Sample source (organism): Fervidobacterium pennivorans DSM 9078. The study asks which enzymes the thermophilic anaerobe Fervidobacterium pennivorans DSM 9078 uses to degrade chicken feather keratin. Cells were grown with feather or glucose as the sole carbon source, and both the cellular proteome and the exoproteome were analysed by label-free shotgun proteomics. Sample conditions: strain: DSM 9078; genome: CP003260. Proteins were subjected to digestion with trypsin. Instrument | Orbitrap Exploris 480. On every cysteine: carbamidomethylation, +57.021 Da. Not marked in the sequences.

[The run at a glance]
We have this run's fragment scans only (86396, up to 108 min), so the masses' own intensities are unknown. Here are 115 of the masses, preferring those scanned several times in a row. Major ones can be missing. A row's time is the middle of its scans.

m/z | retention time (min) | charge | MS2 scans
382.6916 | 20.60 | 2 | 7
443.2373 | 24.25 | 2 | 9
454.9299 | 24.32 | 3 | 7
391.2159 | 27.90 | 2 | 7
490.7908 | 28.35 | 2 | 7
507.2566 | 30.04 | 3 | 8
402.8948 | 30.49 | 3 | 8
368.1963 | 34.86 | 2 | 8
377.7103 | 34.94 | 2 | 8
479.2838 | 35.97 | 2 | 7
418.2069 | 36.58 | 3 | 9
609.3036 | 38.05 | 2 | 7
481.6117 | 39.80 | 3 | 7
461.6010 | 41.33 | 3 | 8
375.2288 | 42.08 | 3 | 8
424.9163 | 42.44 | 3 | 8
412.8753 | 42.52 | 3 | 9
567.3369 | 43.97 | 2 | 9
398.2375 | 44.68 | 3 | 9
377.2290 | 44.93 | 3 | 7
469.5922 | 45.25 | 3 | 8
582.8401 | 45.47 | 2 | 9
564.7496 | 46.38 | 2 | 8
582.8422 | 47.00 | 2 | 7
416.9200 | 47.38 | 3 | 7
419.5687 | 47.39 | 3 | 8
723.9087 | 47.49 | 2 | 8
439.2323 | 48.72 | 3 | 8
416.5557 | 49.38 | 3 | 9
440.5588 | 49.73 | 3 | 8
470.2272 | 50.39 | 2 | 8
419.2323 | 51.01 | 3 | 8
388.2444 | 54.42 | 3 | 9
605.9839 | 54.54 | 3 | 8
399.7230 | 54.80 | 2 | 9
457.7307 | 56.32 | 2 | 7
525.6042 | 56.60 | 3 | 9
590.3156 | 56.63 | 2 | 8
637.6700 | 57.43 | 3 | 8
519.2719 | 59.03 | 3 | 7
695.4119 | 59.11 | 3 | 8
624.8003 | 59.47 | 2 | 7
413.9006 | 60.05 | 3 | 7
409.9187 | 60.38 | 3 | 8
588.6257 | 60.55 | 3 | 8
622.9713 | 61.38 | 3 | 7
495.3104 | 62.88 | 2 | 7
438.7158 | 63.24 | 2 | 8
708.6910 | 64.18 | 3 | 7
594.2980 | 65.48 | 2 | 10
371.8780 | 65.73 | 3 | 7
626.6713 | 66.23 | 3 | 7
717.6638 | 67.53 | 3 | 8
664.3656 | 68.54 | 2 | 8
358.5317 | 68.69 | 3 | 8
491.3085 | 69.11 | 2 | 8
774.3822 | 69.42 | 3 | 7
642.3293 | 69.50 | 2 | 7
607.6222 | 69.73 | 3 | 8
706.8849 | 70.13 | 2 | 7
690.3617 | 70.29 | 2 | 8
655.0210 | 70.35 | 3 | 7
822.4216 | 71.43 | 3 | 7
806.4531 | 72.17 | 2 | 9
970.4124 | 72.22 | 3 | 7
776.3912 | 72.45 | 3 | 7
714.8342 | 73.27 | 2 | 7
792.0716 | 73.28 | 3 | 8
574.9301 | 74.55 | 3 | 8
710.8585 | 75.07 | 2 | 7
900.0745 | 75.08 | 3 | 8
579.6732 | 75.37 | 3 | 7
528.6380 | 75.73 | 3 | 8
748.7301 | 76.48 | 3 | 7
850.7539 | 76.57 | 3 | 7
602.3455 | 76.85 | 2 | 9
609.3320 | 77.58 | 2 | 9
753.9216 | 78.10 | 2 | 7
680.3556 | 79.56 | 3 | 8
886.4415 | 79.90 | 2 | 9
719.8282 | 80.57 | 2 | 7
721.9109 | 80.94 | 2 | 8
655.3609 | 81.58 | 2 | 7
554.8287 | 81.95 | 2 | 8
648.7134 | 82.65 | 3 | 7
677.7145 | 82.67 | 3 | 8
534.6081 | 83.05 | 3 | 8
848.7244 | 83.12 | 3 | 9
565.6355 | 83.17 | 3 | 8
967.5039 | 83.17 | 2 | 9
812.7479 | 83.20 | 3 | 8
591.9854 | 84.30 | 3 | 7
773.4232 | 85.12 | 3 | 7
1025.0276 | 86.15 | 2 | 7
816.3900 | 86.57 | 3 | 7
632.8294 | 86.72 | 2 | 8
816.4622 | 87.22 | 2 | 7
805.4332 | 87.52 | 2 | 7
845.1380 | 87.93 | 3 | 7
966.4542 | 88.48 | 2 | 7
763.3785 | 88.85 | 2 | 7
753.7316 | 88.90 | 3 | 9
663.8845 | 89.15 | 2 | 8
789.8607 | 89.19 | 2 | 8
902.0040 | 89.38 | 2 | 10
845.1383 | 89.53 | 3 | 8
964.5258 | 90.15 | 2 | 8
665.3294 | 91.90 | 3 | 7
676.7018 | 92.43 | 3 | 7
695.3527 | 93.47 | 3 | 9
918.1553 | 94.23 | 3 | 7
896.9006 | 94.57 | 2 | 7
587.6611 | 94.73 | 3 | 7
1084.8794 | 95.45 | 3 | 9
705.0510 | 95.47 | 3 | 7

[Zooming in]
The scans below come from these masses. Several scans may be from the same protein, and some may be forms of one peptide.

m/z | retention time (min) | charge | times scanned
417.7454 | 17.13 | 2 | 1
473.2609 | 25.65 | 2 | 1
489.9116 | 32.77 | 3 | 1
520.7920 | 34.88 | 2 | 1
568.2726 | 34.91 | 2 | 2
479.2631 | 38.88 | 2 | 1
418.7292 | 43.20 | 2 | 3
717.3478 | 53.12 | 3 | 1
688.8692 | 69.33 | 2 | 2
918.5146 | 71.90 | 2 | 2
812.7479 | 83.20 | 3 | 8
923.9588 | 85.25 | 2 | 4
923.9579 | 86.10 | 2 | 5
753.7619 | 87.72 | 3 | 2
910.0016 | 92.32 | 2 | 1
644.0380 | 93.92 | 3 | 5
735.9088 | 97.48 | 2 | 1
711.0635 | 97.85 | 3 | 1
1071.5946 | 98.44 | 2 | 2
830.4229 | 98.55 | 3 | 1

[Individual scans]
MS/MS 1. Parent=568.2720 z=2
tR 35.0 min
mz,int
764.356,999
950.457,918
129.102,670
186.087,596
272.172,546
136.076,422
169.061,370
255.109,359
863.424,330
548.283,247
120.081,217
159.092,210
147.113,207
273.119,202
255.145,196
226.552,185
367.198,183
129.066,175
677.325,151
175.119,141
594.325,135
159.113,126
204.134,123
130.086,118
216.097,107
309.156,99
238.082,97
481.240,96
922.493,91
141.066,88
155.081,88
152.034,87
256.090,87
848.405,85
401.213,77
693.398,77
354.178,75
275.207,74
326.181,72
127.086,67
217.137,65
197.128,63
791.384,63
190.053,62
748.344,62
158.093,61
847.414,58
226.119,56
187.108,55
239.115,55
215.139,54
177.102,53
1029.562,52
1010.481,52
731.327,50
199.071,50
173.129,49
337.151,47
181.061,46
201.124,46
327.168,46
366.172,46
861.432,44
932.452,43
Peak annotations: {"120.081": "F immonium", "158.093": "a(2)", "159.113": "int SV-CO", "169.061": "b(2)-NH3", "175.119": "y(1)", "186.087": "b(2)", "187.108": "int SV", "216.097": "int QS", "255.109": "b(3)-H2O", "255.145": "y(2)-NH3", "256.090": "b(3)-NH3", "272.172": "y(2)", "273.119": "b(3)", "354.178": "b(4)-H2O", "401.213": "y(3)", "548.283": "y(4)", "677.325": "y(5)", "764.356": "y(6)", "863.424": "y(7)", "932.452": "y(8)-H2O", "950.457": "y(8)"}
Best match: GQSVSEFEPR
Confidence in the match: 0.99
Source protein: a variant or close relative of ABC-type dipeptide transport system, periplasmic component (Ferpe_0761, H9UBI5)

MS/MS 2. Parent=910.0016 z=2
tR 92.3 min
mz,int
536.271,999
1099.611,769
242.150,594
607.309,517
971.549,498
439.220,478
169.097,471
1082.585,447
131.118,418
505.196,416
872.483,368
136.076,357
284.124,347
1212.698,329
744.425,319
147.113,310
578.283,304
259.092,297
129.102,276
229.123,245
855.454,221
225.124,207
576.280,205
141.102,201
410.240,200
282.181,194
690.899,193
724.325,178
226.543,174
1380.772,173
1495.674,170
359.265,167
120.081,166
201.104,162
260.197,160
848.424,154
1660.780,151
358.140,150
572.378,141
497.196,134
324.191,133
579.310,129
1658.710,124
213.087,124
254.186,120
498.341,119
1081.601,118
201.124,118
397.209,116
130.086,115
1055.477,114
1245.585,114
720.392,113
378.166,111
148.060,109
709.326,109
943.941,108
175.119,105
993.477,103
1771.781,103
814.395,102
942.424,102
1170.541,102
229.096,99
Peak annotations: {"129.102": "y(1)-H2O", "130.086": "y(1)-NH3", "141.102": "int PA-CO", "147.113": "y(1)", "169.097": "int PA", "213.087": "int DP", "242.150": "int IQ", "260.197": "y(2)", "282.181": "int PAI", "284.124": "int DPA", "324.191": "b(3)", "359.265": "y(3)", "397.209": "int IDPA", "410.240": "int PAIQ", "439.220": "b(4)", "536.271": "b(5)", "572.378": "y(5)", "579.310": "a(6)", "607.309": "b(6)", "690.899": "y(13)^2", "720.392": "b(7)", "744.425": "y(7)", "855.454": "y(8)-NH3", "872.483": "y(8)", "971.549": "y(9)", "1081.601": "y(10)-H2O", "1082.585": "y(10)-NH3", "1099.611": "y(10)", "1212.698": "y(11)", "1380.772": "y(13)"}
Best match: [Gln->pyro-Glu]-QVIDPAIQVQGDNVVIK
Confidence in the match: 0.98
Source protein: a variant or close relative of ABC-type dipeptide transport system, periplasmic component (Ferpe_0761, H9UBI5)

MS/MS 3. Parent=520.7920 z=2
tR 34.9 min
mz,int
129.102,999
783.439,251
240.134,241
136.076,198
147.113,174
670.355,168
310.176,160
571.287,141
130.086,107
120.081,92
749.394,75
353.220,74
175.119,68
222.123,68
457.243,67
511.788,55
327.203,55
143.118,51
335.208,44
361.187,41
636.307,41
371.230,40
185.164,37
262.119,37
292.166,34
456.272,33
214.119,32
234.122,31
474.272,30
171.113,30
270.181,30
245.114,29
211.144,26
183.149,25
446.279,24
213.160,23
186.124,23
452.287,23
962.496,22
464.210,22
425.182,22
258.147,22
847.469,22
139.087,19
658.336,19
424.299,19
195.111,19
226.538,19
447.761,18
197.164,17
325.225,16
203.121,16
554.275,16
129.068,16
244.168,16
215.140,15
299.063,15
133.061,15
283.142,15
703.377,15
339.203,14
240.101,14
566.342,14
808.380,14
Peak annotations: {"120.081": "F immonium", "129.102": "y(1)-H2O", "130.086": "y(1)-NH3", "136.076": "Y immonium", "147.113": "y(1)", "185.164": "int LV-CO", "186.124": "int VN-CO", "213.160": "int LV", "214.119": "int VN", "234.122": "int NF-CO", "240.134": "b(2)-H2O", "258.147": "b(2)", "262.119": "int NF", "292.166": "y(2)-H2O", "310.176": "y(2)", "327.203": "int LVN", "353.220": "b(3)-H2O", "361.187": "int VNF", "371.230": "b(3)", "425.182": "int NFY", "447.761": "y(7)-NH3^2", "452.287": "b(4)-H2O", "456.272": "y(7)^2", "457.243": "y(3)", "474.272": "int LVNF", "511.788": "p-H2O^2", "571.287": "y(4)", "670.355": "y(5)", "783.439": "y(6)"}
Best match: EKLVNFYK
Confidence in the match: 0.99
Source protein: a variant or close relative of ABC-type dipeptide transport system, periplasmic component (Ferpe_0761, H9UBI5)

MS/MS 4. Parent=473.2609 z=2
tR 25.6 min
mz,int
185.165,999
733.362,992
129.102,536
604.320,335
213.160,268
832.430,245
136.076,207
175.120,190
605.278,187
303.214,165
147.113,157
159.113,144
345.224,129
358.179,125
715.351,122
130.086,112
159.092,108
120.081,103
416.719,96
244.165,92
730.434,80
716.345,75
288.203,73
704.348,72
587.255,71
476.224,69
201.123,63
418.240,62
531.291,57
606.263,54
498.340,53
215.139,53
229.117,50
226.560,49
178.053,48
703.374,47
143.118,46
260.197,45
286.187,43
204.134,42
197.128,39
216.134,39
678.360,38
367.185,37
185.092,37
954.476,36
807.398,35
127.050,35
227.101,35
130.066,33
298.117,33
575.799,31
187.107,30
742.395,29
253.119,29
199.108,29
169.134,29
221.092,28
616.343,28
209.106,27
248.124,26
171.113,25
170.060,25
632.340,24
Peak annotations: {"129.102": "y(1)-H2O", "130.086": "y(1)-NH3", "147.113": "y(1)", "159.092": "W immonium", "185.165": "a(2)", "201.123": "int VE-CO", "213.160": "b(2)", "229.117": "int VE", "286.187": "y(2)-NH3", "303.214": "y(2)", "358.179": "y(5)-H2O^2", "367.185": "y(5)^2", "416.719": "y(6)^2", "418.240": "y(3)", "587.255": "int EWDR", "604.320": "y(4)", "715.351": "y(5)-H2O", "733.362": "y(5)", "832.430": "y(6)"}
Best match: LVEWDRK
Confidence in the match: 0.99
Source protein: a variant or close relative of ABC-type dipeptide transport system, periplasmic component (Ferpe_0761, H9UBI5)

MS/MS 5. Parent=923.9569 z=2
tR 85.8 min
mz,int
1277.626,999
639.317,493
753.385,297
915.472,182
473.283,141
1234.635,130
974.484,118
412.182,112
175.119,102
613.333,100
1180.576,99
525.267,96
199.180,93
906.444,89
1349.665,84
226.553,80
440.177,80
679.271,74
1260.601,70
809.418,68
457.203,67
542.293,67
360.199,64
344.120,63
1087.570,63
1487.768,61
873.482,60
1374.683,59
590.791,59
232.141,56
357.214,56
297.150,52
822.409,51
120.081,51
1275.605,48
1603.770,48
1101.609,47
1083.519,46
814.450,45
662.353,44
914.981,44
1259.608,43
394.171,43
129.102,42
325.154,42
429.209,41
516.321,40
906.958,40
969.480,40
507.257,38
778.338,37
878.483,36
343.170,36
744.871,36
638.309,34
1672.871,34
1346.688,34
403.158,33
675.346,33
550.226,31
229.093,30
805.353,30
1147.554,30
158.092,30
Peak annotations: {"120.081": "F immonium", "158.092": "y(1)-NH3", "175.119": "y(1)", "229.093": "int GNG", "343.170": "y(3)-NH3", "344.120": "int DGNG", "360.199": "y(3)", "429.209": "a(5)", "440.177": "b(5)-NH3", "457.203": "b(5)", "473.283": "y(4)", "590.791": "y(10)^2", "639.317": "y(11)^2", "675.346": "y(6)", "822.409": "y(7)", "969.480": "y(8)", "1083.519": "y(9)", "1180.576": "y(10)", "1259.608": "b(12)", "1260.601": "y(11)-NH3", "1277.626": "y(11)"}
Best match: LDGNGIPPNFFSDINAR
Confidence in the match: 0.99
Source protein: a variant or close relative of ABC-type dipeptide transport system, periplasmic component (Ferpe_0761, H9UBI5)

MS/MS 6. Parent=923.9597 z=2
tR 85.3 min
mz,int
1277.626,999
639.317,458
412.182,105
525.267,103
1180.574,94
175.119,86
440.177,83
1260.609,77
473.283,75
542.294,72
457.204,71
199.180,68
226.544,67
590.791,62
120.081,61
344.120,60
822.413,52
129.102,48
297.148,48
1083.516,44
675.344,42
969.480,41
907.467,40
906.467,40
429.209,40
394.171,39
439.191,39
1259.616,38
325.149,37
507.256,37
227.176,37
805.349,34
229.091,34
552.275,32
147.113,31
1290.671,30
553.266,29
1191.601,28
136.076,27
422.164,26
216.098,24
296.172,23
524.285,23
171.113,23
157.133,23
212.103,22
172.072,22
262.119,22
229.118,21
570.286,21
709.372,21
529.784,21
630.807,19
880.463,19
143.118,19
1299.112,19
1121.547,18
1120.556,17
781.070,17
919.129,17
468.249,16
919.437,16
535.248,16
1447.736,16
Same precursor as scan 5 and at about the same time. Shared peaks include that scan's y(6), y(7), y(8), y(9), y(10), y(10)^2, y(11) and y(11)^2.
Peak annotations: {"120.081": "F immonium", "143.118": "int GI-CO", "171.113": "int GI", "172.072": "int GN", "175.119": "y(1)", "212.103": "int PN", "229.091": "int GNG", "229.118": "b(2)", "262.119": "int NF", "344.120": "int DGNG", "429.209": "a(5)", "439.191": "b(5)-H2O", "440.177": "b(5)-NH3", "457.204": "b(5)", "473.283": "y(4)", "542.294": "a(6)", "552.275": "b(6)-H2O", "553.266": "b(6)-NH3", "570.286": "b(6)", "590.791": "y(10)^2", "630.807": "y(11)-NH3^2", "639.317": "y(11)^2", "675.344": "y(6)", "822.413": "y(7)", "969.480": "y(8)", "1083.516": "y(9)", "1180.574": "y(10)", "1259.616": "b(12)", "1260.609": "y(11)-NH3", "1277.626": "y(11)", "1447.736": "y(13)"}
Best match: LDGNGIPPNFFSDINAR
Confidence in the match: 0.99
Source protein: a variant or close relative of ABC-type dipeptide transport system, periplasmic component (Ferpe_0761, H9UBI5)

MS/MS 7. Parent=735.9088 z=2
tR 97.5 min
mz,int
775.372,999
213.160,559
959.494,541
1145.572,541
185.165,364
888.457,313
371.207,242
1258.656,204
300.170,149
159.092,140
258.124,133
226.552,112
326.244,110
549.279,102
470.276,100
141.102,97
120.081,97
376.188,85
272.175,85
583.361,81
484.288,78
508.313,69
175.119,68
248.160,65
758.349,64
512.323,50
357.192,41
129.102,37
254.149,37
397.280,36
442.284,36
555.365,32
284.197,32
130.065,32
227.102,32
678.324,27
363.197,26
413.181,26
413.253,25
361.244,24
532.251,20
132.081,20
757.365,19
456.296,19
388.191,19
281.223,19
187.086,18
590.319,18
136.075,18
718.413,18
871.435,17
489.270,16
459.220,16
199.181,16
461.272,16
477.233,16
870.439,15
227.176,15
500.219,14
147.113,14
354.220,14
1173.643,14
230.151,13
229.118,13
Peak annotations: {"159.092": "W immonium", "175.119": "y(1)", "185.165": "a(2)", "199.181": "int II-CO", "213.160": "b(2)", "227.102": "int PE", "227.176": "int II", "258.124": "int WA", "272.175": "int IW-CO", "300.170": "int IW", "326.244": "b(3)", "363.197": "y(3)", "371.207": "int IWA", "388.191": "y(6)^2", "413.181": "int PEW", "413.253": "int IIW", "512.323": "b(4)", "532.251": "y(4)-NH3", "549.279": "y(4)", "555.365": "a(5)", "583.361": "b(5)", "678.324": "y(5)", "757.365": "y(6)-H2O", "758.349": "y(6)-NH3", "775.372": "y(6)", "870.439": "y(7)-H2O", "871.435": "y(7)-NH3", "888.457": "y(7)", "959.494": "y(8)", "1145.572": "y(9)", "1258.656": "y(10)"}
Best match: VIIWAIPEWSTR
Confidence in the match: 0.99
Source protein: a variant or close relative of ABC-type dipeptide transport system, periplasmic component (Ferpe_0761, H9UBI5)

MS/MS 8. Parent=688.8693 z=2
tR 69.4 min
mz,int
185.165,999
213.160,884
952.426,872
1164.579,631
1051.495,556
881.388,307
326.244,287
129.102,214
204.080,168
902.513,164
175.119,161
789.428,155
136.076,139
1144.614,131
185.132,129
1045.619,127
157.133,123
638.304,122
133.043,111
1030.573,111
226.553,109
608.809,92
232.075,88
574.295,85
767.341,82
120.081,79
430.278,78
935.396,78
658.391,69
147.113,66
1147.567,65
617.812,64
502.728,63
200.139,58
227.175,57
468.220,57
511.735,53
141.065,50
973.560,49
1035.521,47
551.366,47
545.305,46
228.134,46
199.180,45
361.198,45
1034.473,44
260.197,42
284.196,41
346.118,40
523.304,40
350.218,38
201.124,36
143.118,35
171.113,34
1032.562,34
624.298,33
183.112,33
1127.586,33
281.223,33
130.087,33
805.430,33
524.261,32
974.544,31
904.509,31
Peak annotations: {"136.076": "Y immonium", "143.118": "int VA-CO", "171.113": "int VA", "175.119": "y(1)", "185.165": "a(2)", "199.180": "int IL-CO", "213.160": "b(2)", "227.175": "int IL", "284.196": "int LVA", "326.244": "b(3)", "361.198": "y(2)", "524.261": "y(3)", "638.304": "y(4)", "767.341": "y(5)", "881.388": "y(6)", "935.396": "y(7)-NH3", "952.426": "y(7)", "1034.473": "y(8)-NH3", "1051.495": "y(8)", "1164.579": "y(9)"}
Best match: VILVANENYWR
Confidence in the match: 0.99
Source protein: a variant or close relative of ABC-type dipeptide transport system, periplasmic component (Ferpe_0761, H9UBI5)

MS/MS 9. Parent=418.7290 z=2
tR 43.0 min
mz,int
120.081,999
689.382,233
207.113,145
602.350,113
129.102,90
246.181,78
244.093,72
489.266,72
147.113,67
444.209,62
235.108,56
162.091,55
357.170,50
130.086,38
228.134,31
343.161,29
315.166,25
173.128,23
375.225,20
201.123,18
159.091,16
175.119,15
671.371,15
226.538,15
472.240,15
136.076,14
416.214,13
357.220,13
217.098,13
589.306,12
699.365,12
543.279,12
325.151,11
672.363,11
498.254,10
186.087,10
Peak annotations: {"120.081": "F immonium", "129.102": "y(1)-H2O", "130.086": "y(1)-NH3", "147.113": "y(1)", "173.128": "int SL-CO", "201.123": "int SL", "207.113": "a(2)", "217.098": "b(2)-H2O", "228.134": "int LN", "235.108": "b(2)", "244.093": "int NE", "246.181": "y(2)", "315.166": "int SLN", "325.151": "int NEV-H2O", "343.161": "int NEV", "375.225": "y(3)", "444.209": "int SLNE", "472.240": "y(4)-NH3", "489.266": "y(4)", "602.350": "y(5)", "671.371": "y(6)-H2O", "689.382": "y(6)"}
Best match: FSLNEVK
Confidence in the match: 0.99
Source protein: a variant or close relative of ABC-type dipeptide transport system, periplasmic component (Ferpe_0761, H9UBI5)

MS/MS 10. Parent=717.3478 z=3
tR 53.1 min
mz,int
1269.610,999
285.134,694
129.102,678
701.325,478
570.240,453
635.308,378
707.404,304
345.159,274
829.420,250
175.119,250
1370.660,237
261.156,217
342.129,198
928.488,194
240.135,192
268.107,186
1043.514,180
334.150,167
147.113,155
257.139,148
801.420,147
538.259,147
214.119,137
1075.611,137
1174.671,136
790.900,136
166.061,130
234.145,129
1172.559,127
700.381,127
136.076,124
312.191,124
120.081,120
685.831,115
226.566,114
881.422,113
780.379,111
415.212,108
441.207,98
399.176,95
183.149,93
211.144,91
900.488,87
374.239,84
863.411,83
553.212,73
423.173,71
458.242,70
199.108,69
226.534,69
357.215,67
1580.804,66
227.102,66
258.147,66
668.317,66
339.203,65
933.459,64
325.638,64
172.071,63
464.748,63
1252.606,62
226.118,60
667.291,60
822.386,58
Peak annotations: {"120.081": "F immonium", "136.076": "Y immonium", "172.071": "int NG", "175.119": "y(1)", "183.149": "int PL-CO", "199.108": "int TP", "211.144": "int PL", "226.118": "y(3)^2", "227.102": "int PE", "257.139": "a(2)", "285.134": "b(2)", "312.191": "int PLT", "325.638": "b(6)-NH3^2", "334.150": "b(6)^2", "342.129": "int PED", "399.176": "b(3)", "415.212": "y(6)^2", "423.173": "int HNGN", "464.748": "y(7)^2", "538.259": "y(4)", "553.212": "b(5)-NH3", "570.240": "b(5)", "635.308": "y(10)^2", "667.291": "b(6)", "685.831": "y(11)^2", "701.325": "y(5)", "780.379": "b(7)", "790.900": "y(13)^2", "829.420": "y(6)", "863.411": "b(8)-H2O", "881.422": "b(8)", "928.488": "y(7)", "933.459": "y(16)^2", "1043.514": "y(8)", "1172.559": "y(9)", "1269.610": "y(10)", "1370.660": "y(11)", "1580.804": "y(13)"}
Best match: FHNGNPLTPEDVKYSFER
Confidence in the match: 0.99
Source protein: a variant or close relative of ABC-type dipeptide transport system, periplasmic component (Ferpe_0761, H9UBI5)

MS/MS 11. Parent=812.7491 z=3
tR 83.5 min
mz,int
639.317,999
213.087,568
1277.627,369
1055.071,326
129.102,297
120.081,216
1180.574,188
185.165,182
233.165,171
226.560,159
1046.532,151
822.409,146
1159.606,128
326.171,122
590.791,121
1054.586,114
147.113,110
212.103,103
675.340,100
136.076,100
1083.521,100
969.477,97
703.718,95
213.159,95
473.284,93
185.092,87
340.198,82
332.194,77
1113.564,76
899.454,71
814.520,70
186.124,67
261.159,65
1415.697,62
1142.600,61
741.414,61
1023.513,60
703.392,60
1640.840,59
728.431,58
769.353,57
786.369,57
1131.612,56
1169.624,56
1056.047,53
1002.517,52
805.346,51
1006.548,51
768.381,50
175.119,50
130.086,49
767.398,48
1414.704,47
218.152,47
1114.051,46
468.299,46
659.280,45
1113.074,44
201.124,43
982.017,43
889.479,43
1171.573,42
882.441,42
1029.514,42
Against scan 6, this peptide measures about 589.32 Da heavier. The peaks in common include scan 6's y(6), y(7), y(8), y(9), y(10), y(10)^2, y(11) and y(11)^2. Shifted by that mass: scan 6's b(5) to 1046.532 (b(11) here), b(6) to 1159.606 (b(12) here).
Peak annotations: {"120.081": "F immonium", "175.119": "y(1)", "186.124": "int GK", "212.103": "int PN", "233.165": "a(2)", "261.159": "b(2)", "473.284": "y(4)", "590.791": "y(10)^2", "639.317": "y(11)^2", "675.340": "y(6)", "822.409": "y(7)", "969.477": "y(8)", "1046.532": "b(11)", "1083.521": "y(9)", "1131.612": "a(12)", "1159.606": "b(12)", "1180.574": "y(10)", "1277.627": "y(11)"}
Best match: FIGSGKLDGNGIPPNFFSDINAR
Confidence in the match: 0.90
Source protein: a variant or close relative of ABC-type dipeptide transport system, periplasmic component (Ferpe_0761, H9UBI5)

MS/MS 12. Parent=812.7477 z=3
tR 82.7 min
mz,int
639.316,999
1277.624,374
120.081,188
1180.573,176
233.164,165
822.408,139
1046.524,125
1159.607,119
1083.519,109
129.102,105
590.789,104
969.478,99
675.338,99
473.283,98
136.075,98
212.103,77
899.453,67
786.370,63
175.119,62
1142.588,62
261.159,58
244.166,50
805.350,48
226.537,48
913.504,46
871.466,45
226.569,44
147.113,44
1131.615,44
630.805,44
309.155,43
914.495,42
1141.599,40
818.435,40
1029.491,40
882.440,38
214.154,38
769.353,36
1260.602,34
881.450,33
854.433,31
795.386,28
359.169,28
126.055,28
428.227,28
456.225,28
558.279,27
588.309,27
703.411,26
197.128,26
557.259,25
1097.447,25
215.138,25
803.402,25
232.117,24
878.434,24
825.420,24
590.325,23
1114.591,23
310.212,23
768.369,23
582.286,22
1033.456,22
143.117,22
Same precursor as scan 11. Recurring here: scan 11's y(6), y(7), y(8), y(9), y(10), y(10)^2, y(11) and y(11)^2.
Peak annotations: {"120.081": "F immonium", "175.119": "y(1)", "212.103": "int PN", "233.164": "a(2)", "261.159": "b(2)", "309.155": "int PPN", "359.169": "int PNF", "456.225": "int PPNF", "473.283": "y(4)", "588.309": "y(5)", "590.325": "b(6)", "590.789": "y(10)^2", "630.805": "y(11)-NH3^2", "639.316": "y(11)^2", "675.338": "y(6)", "703.411": "b(7)", "818.435": "b(8)", "822.408": "y(7)", "881.450": "b(17)^2", "969.478": "y(8)", "1029.491": "b(11)-NH3", "1046.524": "b(11)", "1083.519": "y(9)", "1131.615": "a(12)", "1141.599": "b(12)-H2O", "1142.588": "b(12)-NH3", "1159.607": "b(12)", "1180.573": "y(10)", "1260.602": "y(11)-NH3", "1277.624": "y(11)"}
Best match: FIGSGKLDGNGIPPNFFSDINAR
Confidence in the match: 0.99
Source protein: a variant or close relative of ABC-type dipeptide transport system, periplasmic component (Ferpe_0761, H9UBI5)

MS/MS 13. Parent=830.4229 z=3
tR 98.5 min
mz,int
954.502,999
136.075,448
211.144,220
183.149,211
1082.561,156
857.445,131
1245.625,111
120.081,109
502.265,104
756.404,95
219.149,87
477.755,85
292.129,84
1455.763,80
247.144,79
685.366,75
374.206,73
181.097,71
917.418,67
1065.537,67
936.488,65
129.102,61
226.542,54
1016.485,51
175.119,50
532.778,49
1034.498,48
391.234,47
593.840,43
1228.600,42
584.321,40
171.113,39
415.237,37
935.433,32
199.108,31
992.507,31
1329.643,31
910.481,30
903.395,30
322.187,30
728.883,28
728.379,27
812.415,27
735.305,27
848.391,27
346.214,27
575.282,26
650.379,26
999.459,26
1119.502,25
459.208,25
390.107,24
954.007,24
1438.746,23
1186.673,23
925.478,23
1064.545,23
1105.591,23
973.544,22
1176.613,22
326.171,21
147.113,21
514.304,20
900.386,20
Peak annotations: {"120.081": "F immonium", "136.075": "Y immonium", "171.113": "int PT-CO", "175.119": "y(1)", "181.097": "int PT-H2O", "183.149": "int PL-CO", "199.108": "int PT", "211.144": "int PL", "219.149": "a(2)", "247.144": "b(2)", "292.129": "int YQ", "322.187": "y(2)", "346.214": "b(3)", "374.206": "int PLY", "390.107": "int DNC", "477.755": "y(8)^2", "502.265": "int PLYQ", "532.778": "y(9)-H2O^2", "575.282": "b(5)", "584.321": "y(4)", "685.366": "y(5)", "728.379": "y(12)^2", "728.883": "y(12)^2 13C", "735.305": "b(6)", "756.404": "y(6)", "848.391": "b(7)", "857.445": "y(7)", "917.418": "b(8)-H2O", "935.433": "b(8)", "936.488": "y(8)-H2O", "954.502": "y(8)", "1016.485": "b(9)-H2O", "1034.498": "b(9)", "1064.545": "y(9)-H2O", "1065.537": "y(9)-NH3", "1082.561": "y(9)", "1228.600": "y(10)-NH3", "1245.625": "y(10)", "1438.746": "y(12)-NH3", "1455.763": "y(12)"}
Best match: FVVDNCLSVPLYQPTATYVFR
Confidence in the match: 0.99
Source protein: a variant or close relative of ABC-type dipeptide transport system, periplasmic component (Ferpe_0761, H9UBI5)

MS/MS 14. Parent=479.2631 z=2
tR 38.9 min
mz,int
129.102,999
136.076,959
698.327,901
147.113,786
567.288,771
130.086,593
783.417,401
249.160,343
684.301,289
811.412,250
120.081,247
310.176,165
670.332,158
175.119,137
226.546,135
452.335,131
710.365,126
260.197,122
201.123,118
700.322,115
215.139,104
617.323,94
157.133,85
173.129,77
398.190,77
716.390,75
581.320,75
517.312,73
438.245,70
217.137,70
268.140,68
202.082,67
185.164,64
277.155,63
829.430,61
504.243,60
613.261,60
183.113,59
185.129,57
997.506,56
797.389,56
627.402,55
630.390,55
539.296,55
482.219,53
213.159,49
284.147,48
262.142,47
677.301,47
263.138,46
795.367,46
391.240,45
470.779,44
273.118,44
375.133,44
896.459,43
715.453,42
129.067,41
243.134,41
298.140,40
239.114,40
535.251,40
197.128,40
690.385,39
Peak annotations: {"129.102": "y(1)-H2O", "130.086": "y(1)-NH3", "147.113": "y(1)", "260.197": "y(2)", "268.140": "b(2)", "284.147": "b(5)^2", "391.240": "y(3)", "438.245": "b(4)", "539.296": "a(5)", "567.288": "b(5)", "670.332": "a(6)", "690.385": "y(6)", "698.327": "b(6)", "783.417": "a(7)", "811.412": "b(7)"}
Best match: [Gln->pyro-Glu]-QRVAEMIK
Confidence in the match: 0.99
Source protein: a variant or close relative of ABC-type dipeptide transport system, periplasmic component (Ferpe_0761, H9UBI5)

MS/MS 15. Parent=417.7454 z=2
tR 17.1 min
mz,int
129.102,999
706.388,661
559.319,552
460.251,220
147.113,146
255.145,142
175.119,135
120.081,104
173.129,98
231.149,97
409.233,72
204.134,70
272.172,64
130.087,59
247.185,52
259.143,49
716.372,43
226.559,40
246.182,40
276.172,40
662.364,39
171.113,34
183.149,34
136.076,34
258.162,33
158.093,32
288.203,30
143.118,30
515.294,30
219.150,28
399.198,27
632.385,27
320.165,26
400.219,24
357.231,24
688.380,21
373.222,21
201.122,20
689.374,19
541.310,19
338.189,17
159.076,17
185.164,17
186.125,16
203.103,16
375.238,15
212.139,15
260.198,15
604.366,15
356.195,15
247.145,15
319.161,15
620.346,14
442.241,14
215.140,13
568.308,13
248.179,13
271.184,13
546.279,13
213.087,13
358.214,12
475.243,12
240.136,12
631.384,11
Peak annotations: {"120.081": "F immonium", "158.093": "y(1)-NH3", "175.119": "y(1)", "219.150": "int FV-CO", "247.145": "int FV", "248.179": "a(2)", "255.145": "y(2)-NH3", "258.162": "b(2)-H2O", "259.143": "b(2)-NH3", "272.172": "y(2)", "276.172": "b(2)", "356.195": "y(3)-NH3", "357.231": "b(3)-H2O", "358.214": "b(3)-NH3", "373.222": "y(3)", "375.238": "b(3)", "409.233": "p-NH3^2", "442.241": "y(4)-H2O", "460.251": "y(4)", "541.310": "y(5)-H2O", "559.319": "y(5)", "688.380": "y(6)-H2O", "706.388": "y(6)"}
Best match: KFVSTPR
Confidence in the match: 0.99
Source protein: a variant or close relative of ABC-type dipeptide transport system, periplasmic component (Ferpe_0761, H9UBI5)

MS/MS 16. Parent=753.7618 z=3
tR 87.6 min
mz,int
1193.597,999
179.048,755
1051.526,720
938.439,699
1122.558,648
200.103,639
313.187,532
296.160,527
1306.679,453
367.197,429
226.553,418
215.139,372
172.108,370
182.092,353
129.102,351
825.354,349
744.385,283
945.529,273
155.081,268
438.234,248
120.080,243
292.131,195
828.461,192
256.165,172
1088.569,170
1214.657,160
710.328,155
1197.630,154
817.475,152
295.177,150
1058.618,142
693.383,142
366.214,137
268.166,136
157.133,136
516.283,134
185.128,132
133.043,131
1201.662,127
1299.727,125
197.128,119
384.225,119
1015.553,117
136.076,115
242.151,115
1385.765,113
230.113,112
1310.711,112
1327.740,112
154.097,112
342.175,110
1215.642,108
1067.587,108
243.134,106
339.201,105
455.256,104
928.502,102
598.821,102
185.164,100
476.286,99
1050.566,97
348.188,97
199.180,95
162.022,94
Peak annotations: {"129.102": "y(1)-H2O", "136.076": "Y immonium", "348.188": "y(4)", "476.286": "y(5)", "817.475": "y(8)", "928.502": "y(9)-NH3", "945.529": "y(9)", "1058.618": "y(10)", "1088.569": "b(11)", "1201.662": "b(12)"}
Best match: KAVAAAINYDALIQEVLKGSGK
Confidence in the match: 0.90
Source protein: a variant or close relative of ABC-type dipeptide transport system, periplasmic component (Ferpe_0761, H9UBI5)

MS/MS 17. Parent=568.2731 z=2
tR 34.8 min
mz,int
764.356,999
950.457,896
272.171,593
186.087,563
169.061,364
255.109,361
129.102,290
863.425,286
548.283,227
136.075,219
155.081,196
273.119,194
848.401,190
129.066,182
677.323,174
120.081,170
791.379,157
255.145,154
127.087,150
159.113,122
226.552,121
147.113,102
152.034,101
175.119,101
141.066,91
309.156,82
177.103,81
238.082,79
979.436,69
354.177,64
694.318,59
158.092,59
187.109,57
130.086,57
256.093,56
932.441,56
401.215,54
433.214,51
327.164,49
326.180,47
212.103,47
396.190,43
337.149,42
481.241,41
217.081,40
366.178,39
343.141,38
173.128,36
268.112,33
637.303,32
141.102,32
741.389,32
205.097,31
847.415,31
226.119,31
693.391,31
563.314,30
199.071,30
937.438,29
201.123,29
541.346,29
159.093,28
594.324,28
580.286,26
Same precursor as scan 1 and at about the same time. The peaks in common include that scan's y(1), y(2), y(3), y(4), y(5), y(6), y(7) and y(8).
Peak annotations: {"120.081": "F immonium", "158.092": "a(2)", "159.113": "int SV-CO", "169.061": "b(2)-NH3", "175.119": "y(1)", "186.087": "b(2)", "187.109": "int SV", "199.071": "int SE-H2O", "217.081": "int SE", "255.109": "b(3)-H2O", "255.145": "y(2)-NH3", "256.093": "b(3)-NH3", "272.171": "y(2)", "273.119": "b(3)", "354.177": "b(4)-H2O", "401.215": "y(3)", "548.283": "y(4)", "677.323": "y(5)", "764.356": "y(6)", "863.425": "y(7)", "932.441": "y(8)-H2O", "950.457": "y(8)"}
Best match: GQSVSEFEPR
Confidence in the match: 0.99
Source protein: a variant or close relative of ABC-type dipeptide transport system, periplasmic component (Ferpe_0761, H9UBI5)
Probable second peptide in the scan: GPMGPGGFGGSGR, 2+, precursor 567.26. Ions: b(2) 155.081, b(4) 343.141, y(5) 433.214, y(6) 580.286, y(7) 637.303, y(9) 791.379, y(10) 848.401, y(11) 979.436

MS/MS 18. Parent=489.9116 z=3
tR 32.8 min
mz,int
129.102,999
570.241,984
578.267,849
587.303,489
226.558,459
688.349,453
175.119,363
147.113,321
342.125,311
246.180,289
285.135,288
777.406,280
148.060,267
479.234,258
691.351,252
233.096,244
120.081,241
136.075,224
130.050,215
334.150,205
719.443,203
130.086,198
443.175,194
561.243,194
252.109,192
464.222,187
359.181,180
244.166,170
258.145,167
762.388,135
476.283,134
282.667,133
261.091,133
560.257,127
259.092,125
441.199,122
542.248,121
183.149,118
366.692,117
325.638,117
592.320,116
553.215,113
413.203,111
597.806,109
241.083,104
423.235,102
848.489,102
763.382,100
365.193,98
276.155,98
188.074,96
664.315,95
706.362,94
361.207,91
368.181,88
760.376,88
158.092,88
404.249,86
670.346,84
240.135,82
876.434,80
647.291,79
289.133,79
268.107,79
Against scan 10, the neutral mass is about 682.31 Da lighter. Shared peaks include that scan's b(2), b(5) and b(6)^2. Shifted by that mass: scan 10's y(6) to 147.113 (y(1) here), y(7) to 246.180 (y(2) here), y(8) to 361.207 (y(3) here), y(10) to 587.303 (y(5) here), y(11) to 688.349 (y(6) here).
Peak annotations: {"120.081": "F immonium", "129.102": "y(1)-H2O", "130.086": "y(1)-NH3", "147.113": "y(1)", "246.180": "y(2)", "285.135": "b(2)", "325.638": "b(6)-NH3^2", "334.150": "b(6)^2", "361.207": "y(3)", "441.199": "int PEDV", "443.175": "int TPED", "542.248": "a(5)", "553.215": "b(5)-NH3", "570.241": "b(5)", "587.303": "y(5)", "670.346": "y(6)-H2O", "688.349": "y(6)"}
Best match: FHNGNPLTPEDVK
Confidence in the match: 0.99
Source protein: a variant or close relative of ABC-type dipeptide transport system, periplasmic component (Ferpe_0761, H9UBI5)

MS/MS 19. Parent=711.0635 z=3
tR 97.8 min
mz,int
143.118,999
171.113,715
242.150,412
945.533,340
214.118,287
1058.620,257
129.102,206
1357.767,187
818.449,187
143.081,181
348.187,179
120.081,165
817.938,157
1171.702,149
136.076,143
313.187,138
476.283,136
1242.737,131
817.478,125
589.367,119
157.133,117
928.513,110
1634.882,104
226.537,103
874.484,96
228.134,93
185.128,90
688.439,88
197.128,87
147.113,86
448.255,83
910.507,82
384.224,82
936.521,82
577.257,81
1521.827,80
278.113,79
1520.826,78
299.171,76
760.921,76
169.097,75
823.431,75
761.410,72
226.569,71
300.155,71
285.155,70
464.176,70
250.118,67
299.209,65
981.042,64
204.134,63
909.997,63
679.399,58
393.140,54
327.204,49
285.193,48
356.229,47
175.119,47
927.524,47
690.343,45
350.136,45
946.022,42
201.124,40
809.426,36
Relative to scan 16, the neutral mass is about 128.09 Da lighter. Shared peaks include scan 16's y(4), y(5), y(8), y(9) and y(10).
Peak annotations: {"129.102": "y(1)-H2O", "136.076": "Y immonium", "143.081": "int AA", "143.118": "a(2)", "147.113": "y(1)", "157.133": "int AI-CO", "171.113": "b(2)", "185.128": "int AI", "204.134": "y(2)", "214.118": "int AAA", "228.134": "int IN", "242.150": "b(3)", "250.118": "int NY-CO", "278.113": "int NY", "285.193": "a(4)", "299.171": "int AIN", "299.209": "int LKG", "300.155": "int DAL", "313.187": "b(4)", "327.204": "int AAAI", "348.187": "y(4)", "350.136": "int YDA", "356.229": "a(5)", "384.224": "b(5)", "393.140": "int NYD", "464.176": "int NYDA", "476.283": "y(5)", "589.367": "y(6)", "688.439": "y(7)", "760.921": "y(14)^2", "809.426": "y(15)-NH3^2", "817.478": "y(8)", "817.938": "y(15)^2", "874.484": "y(16)^2", "909.997": "y(17)^2", "927.524": "y(9)-H2O", "928.513": "y(9)-NH3", "936.521": "y(18)-H2O^2", "945.533": "y(9)", "981.042": "y(19)^2", "1058.620": "y(10)", "1171.702": "y(11)", "1242.737": "y(12)", "1357.767": "y(13)", "1520.826": "y(14)", "1521.827": "y(14) 13C", "1634.882": "y(15)"}
Best match: AVAAAINYDALIQEVLKGSGK
Confidence in the match: 0.99
Source protein: a variant or close relative of ABC-type dipeptide transport system, periplasmic component (Ferpe_0761, H9UBI5)

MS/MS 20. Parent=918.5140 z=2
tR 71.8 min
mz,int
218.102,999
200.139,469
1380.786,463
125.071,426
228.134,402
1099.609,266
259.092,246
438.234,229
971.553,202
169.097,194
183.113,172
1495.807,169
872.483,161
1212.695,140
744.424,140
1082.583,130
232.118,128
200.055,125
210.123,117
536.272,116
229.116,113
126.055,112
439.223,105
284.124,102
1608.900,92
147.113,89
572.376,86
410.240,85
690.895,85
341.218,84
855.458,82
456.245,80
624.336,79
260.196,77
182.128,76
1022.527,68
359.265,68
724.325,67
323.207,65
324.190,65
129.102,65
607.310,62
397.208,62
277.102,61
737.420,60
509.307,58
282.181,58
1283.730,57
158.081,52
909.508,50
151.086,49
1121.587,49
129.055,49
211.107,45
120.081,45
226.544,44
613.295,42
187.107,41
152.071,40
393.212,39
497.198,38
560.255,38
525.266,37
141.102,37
Compared with scan 2, the neutral mass is about 17.02 Da heavier. Recurring here: scan 2's y(5), y(7), y(8), y(9), y(10), y(11), y(13) and y(13)^2. Moved by the same mass: scan 2's b(3) to 341.218, b(4) to 456.245, b(6) to 624.336, b(7) to 737.420.
Peak annotations: {"129.102": "y(1)-H2O", "141.102": "int PA-CO", "147.113": "y(1)", "169.097": "int PA", "200.139": "a(2)", "210.123": "b(2)-H2O", "211.107": "b(2)-NH3", "228.134": "b(2)", "229.116": "int ID", "260.196": "y(2)", "282.181": "int PAI", "284.124": "int DPA", "323.207": "b(3)-H2O", "324.190": "b(3)-NH3", "341.218": "b(3)", "359.265": "y(3)", "397.208": "int IDPA", "410.240": "int PAIQ", "438.234": "b(4)-H2O", "439.223": "b(4)-NH3", "456.245": "b(4)", "509.307": "int PAIQV", "536.272": "b(5)-NH3", "572.376": "y(5)", "607.310": "b(6)-NH3", "624.336": "b(6)", "690.895": "y(13)^2", "737.420": "b(7)", "744.424": "y(7)", "855.458": "y(8)-NH3", "872.483": "y(8)", "909.508": "p-H2O^2", "971.553": "y(9)", "1082.583": "y(10)-NH3", "1099.609": "y(10)", "1212.695": "y(11)", "1283.730": "y(12)", "1380.786": "y(13)", "1495.807": "y(14)", "1608.900": "y(15)"}
Best match: QVIDPAIQVQGDNVVIK
Confidence in the match: 0.99
Source protein: a variant or close relative of ABC-type dipeptide transport system, periplasmic component (Ferpe_0761, H9UBI5)

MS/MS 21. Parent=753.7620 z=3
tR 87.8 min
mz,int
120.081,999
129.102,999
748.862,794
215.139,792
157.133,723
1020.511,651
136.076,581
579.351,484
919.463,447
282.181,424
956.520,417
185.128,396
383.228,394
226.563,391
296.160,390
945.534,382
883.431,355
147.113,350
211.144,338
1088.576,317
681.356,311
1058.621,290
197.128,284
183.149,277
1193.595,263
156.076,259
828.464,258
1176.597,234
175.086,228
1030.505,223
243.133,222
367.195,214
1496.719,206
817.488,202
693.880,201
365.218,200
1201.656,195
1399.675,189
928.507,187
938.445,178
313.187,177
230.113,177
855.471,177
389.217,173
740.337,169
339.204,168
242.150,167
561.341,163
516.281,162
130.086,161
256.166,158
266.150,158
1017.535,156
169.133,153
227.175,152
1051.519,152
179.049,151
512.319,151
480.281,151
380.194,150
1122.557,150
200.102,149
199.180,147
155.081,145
The same precursor as scan 16 and at about the same time. Shared peaks include scan 16's b(11), b(12), y(9) and y(10).
Peak annotations: {"129.102": "y(1)-H2O", "130.086": "y(1)-NH3", "136.076": "Y immonium", "147.113": "y(1)", "282.181": "b(3)-NH3", "512.319": "b(6)", "928.507": "y(9)-NH3", "945.534": "y(9)", "1017.535": "b(10)", "1058.621": "y(10)", "1088.576": "b(11)", "1201.656": "b(12)"}
Best match: KAVAAAINYDALIQEVLKGSGK
Confidence in the match: 0.90
Source protein: a variant or close relative of ABC-type dipeptide transport system, periplasmic component (Ferpe_0761, H9UBI5)

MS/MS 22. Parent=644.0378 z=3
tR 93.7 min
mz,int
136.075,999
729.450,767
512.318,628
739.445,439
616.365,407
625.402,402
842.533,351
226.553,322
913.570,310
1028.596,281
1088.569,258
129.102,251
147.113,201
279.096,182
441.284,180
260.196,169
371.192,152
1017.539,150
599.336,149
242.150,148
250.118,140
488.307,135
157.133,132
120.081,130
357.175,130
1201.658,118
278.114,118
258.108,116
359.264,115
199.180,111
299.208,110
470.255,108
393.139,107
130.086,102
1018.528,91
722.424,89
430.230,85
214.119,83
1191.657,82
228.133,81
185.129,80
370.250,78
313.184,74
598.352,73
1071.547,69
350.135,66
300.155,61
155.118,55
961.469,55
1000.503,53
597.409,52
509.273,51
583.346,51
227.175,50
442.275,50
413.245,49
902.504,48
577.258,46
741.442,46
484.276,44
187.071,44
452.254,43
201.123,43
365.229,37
Relative to scan 16, the neutral mass is about 329.17 Da lighter. The peaks in common include scan 16's b(11) and b(12). Shifted by that mass: scan 16's y(5) to 147.113 (y(1) here), y(8) to 488.307 (y(4) here), y(9) to 616.365 (y(5) here), y(10) to 729.450 (y(6) here).
Peak annotations: {"129.102": "y(1)-H2O", "130.086": "y(1)-NH3", "136.075": "Y immonium", "147.113": "y(1)", "157.133": "int AI-CO", "185.129": "int AI", "187.071": "int DA", "199.180": "int LI-CO", "214.119": "int AAA", "227.175": "int LI", "228.133": "int IN", "242.150": "int IQ", "250.118": "int NY-CO", "258.108": "int QE", "260.196": "y(2)", "278.114": "int NY", "279.096": "int YD", "299.208": "b(3)", "300.155": "int DAL", "313.184": "int AVAA", "350.135": "int YDA", "357.175": "int QEV", "359.264": "y(3)", "365.229": "y(6)^2", "371.192": "int IQE", "393.139": "int NYD", "441.284": "b(5)", "484.276": "int LIQE", "488.307": "y(4)", "509.273": "b(10)^2", "512.318": "b(6)", "597.409": "a(7)", "598.352": "y(5)-H2O", "599.336": "y(5)-NH3", "616.365": "y(5)", "625.402": "b(7)", "722.424": "b(8)-NH3", "729.450": "y(6)", "739.445": "b(8)", "842.533": "y(7)", "902.504": "b(9)", "913.570": "y(8)", "1000.503": "b(10)-NH3", "1017.539": "b(10)", "1028.596": "y(9)", "1071.547": "b(11)-NH3", "1088.569": "b(11)", "1191.657": "y(10)", "1201.658": "b(12)"}
Best match: KAVAAAINYDALIQEVLK
Confidence in the match: 0.99
Source protein: a variant or close relative of ABC-type dipeptide transport system, periplasmic component (Ferpe_0761, H9UBI5)

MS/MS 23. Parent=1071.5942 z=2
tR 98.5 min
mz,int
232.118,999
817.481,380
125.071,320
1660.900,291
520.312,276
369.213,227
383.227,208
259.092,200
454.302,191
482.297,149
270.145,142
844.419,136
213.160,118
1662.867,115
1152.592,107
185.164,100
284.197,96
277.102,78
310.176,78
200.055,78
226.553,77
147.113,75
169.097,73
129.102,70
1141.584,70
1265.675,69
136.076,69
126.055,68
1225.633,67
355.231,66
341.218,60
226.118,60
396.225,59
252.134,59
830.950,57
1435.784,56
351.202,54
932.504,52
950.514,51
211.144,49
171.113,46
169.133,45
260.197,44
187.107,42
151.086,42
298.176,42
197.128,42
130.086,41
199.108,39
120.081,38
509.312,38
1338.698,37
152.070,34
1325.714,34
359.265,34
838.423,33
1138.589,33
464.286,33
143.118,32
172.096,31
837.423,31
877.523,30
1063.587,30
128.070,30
Peak annotations: {"129.102": "y(1)-H2O", "130.086": "y(1)-NH3", "136.076": "Y immonium", "147.113": "y(1)", "169.133": "a(2)", "197.128": "b(2)", "252.134": "int PTA-H2O", "270.145": "int PTA", "284.197": "int GLL", "298.176": "b(3)", "310.176": "y(2)", "341.218": "a(4)", "351.202": "b(4)-H2O", "369.213": "b(4)", "383.227": "int PTAL", "396.225": "int LPQG", "454.302": "a(5)", "464.286": "b(5)-H2O", "482.297": "b(5)", "520.312": "y(4)", "817.481": "y(7)", "830.950": "y(15)^2", "932.504": "y(8)", "1152.592": "y(10)", "1265.675": "y(11)", "1325.714": "b(13)", "1435.784": "y(13)", "1660.900": "y(15)"}
Best match: VPTALPQGLLGYDPSLPLYK
Confidence in the match: 0.99
Source protein: a variant or close relative of ABC-type dipeptide transport system, periplasmic component (Ferpe_0761, H9UBI5)

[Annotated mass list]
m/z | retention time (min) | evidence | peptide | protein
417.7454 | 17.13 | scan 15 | KFVSTPR | a variant or close relative of ABC-type dipeptide transport system, periplasmic component (H9UBI5)
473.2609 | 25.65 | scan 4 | LVEWDRK | a variant or close relative of ABC-type dipeptide transport system, periplasmic component (H9UBI5)
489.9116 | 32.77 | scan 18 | FHNGNPLTPEDVK | a variant or close relative of ABC-type dipeptide transport system, periplasmic component (H9UBI5)
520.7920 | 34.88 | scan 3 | EKLVNFYK | a variant or close relative of ABC-type dipeptide transport system, periplasmic component (H9UBI5)
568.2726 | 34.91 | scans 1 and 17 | GQSVSEFEPR | a variant or close relative of ABC-type dipeptide transport system, periplasmic component (H9UBI5)
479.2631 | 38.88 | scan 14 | [Gln->pyro-Glu]-QRVAEMIK | a variant or close relative of ABC-type dipeptide transport system, periplasmic component (H9UBI5)
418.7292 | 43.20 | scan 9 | FSLNEVK | a variant or close relative of ABC-type dipeptide transport system, periplasmic component (H9UBI5)
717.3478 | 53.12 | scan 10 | FHNGNPLTPEDVKYSFER | a variant or close relative of ABC-type dipeptide transport system, periplasmic component (H9UBI5)
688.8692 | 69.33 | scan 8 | VILVANENYWR | a variant or close relative of ABC-type dipeptide transport system, periplasmic component (H9UBI5)
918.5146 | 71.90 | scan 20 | QVIDPAIQVQGDNVVIK | a variant or close relative of ABC-type dipeptide transport system, periplasmic component (H9UBI5)
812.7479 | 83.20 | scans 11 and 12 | FIGSGKLDGNGIPPNFFSDINAR | a variant or close relative of ABC-type dipeptide transport system, periplasmic component (H9UBI5)
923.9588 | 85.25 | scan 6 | LDGNGIPPNFFSDINAR | a variant or close relative of ABC-type dipeptide transport system, periplasmic component (H9UBI5)
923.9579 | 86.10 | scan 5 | LDGNGIPPNFFSDINAR | a variant or close relative of ABC-type dipeptide transport system, periplasmic component (H9UBI5)
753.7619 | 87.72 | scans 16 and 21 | KAVAAAINYDALIQEVLKGSGK | a variant or close relative of ABC-type dipeptide transport system, periplasmic component (H9UBI5)
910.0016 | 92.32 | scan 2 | [Gln->pyro-Glu]-QVIDPAIQVQGDNVVIK | a variant or close relative of ABC-type dipeptide transport system, periplasmic component (H9UBI5)
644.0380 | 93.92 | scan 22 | KAVAAAINYDALIQEVLK | a variant or close relative of ABC-type dipeptide transport system, periplasmic component (H9UBI5)
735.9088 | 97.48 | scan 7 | VIIWAIPEWSTR | a variant or close relative of ABC-type dipeptide transport system, periplasmic component (H9UBI5)
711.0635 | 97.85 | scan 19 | AVAAAINYDALIQEVLKGSGK | a variant or close relative of ABC-type dipeptide transport system, periplasmic component (H9UBI5)
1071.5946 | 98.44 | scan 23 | VPTALPQGLLGYDPSLPLYK | a variant or close relative of ABC-type dipeptide transport system, periplasmic component (H9UBI5)
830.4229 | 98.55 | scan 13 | FVVDNCLSVPLYQPTATYVFR | a variant or close relative of ABC-type dipeptide transport system, periplasmic component (H9UBI5)

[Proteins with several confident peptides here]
- Scans 1, 2, 3, 4, 5, 6, 7, 8, 9, 10, 11, 12, 13, 14, 15, 16, 17, 18, 19, 20, 21, 22 and 23: 18 peptides of ABC-type dipeptide transport system, periplasmic component (Ferpe_0761, H9UBI5) or of its close relatives.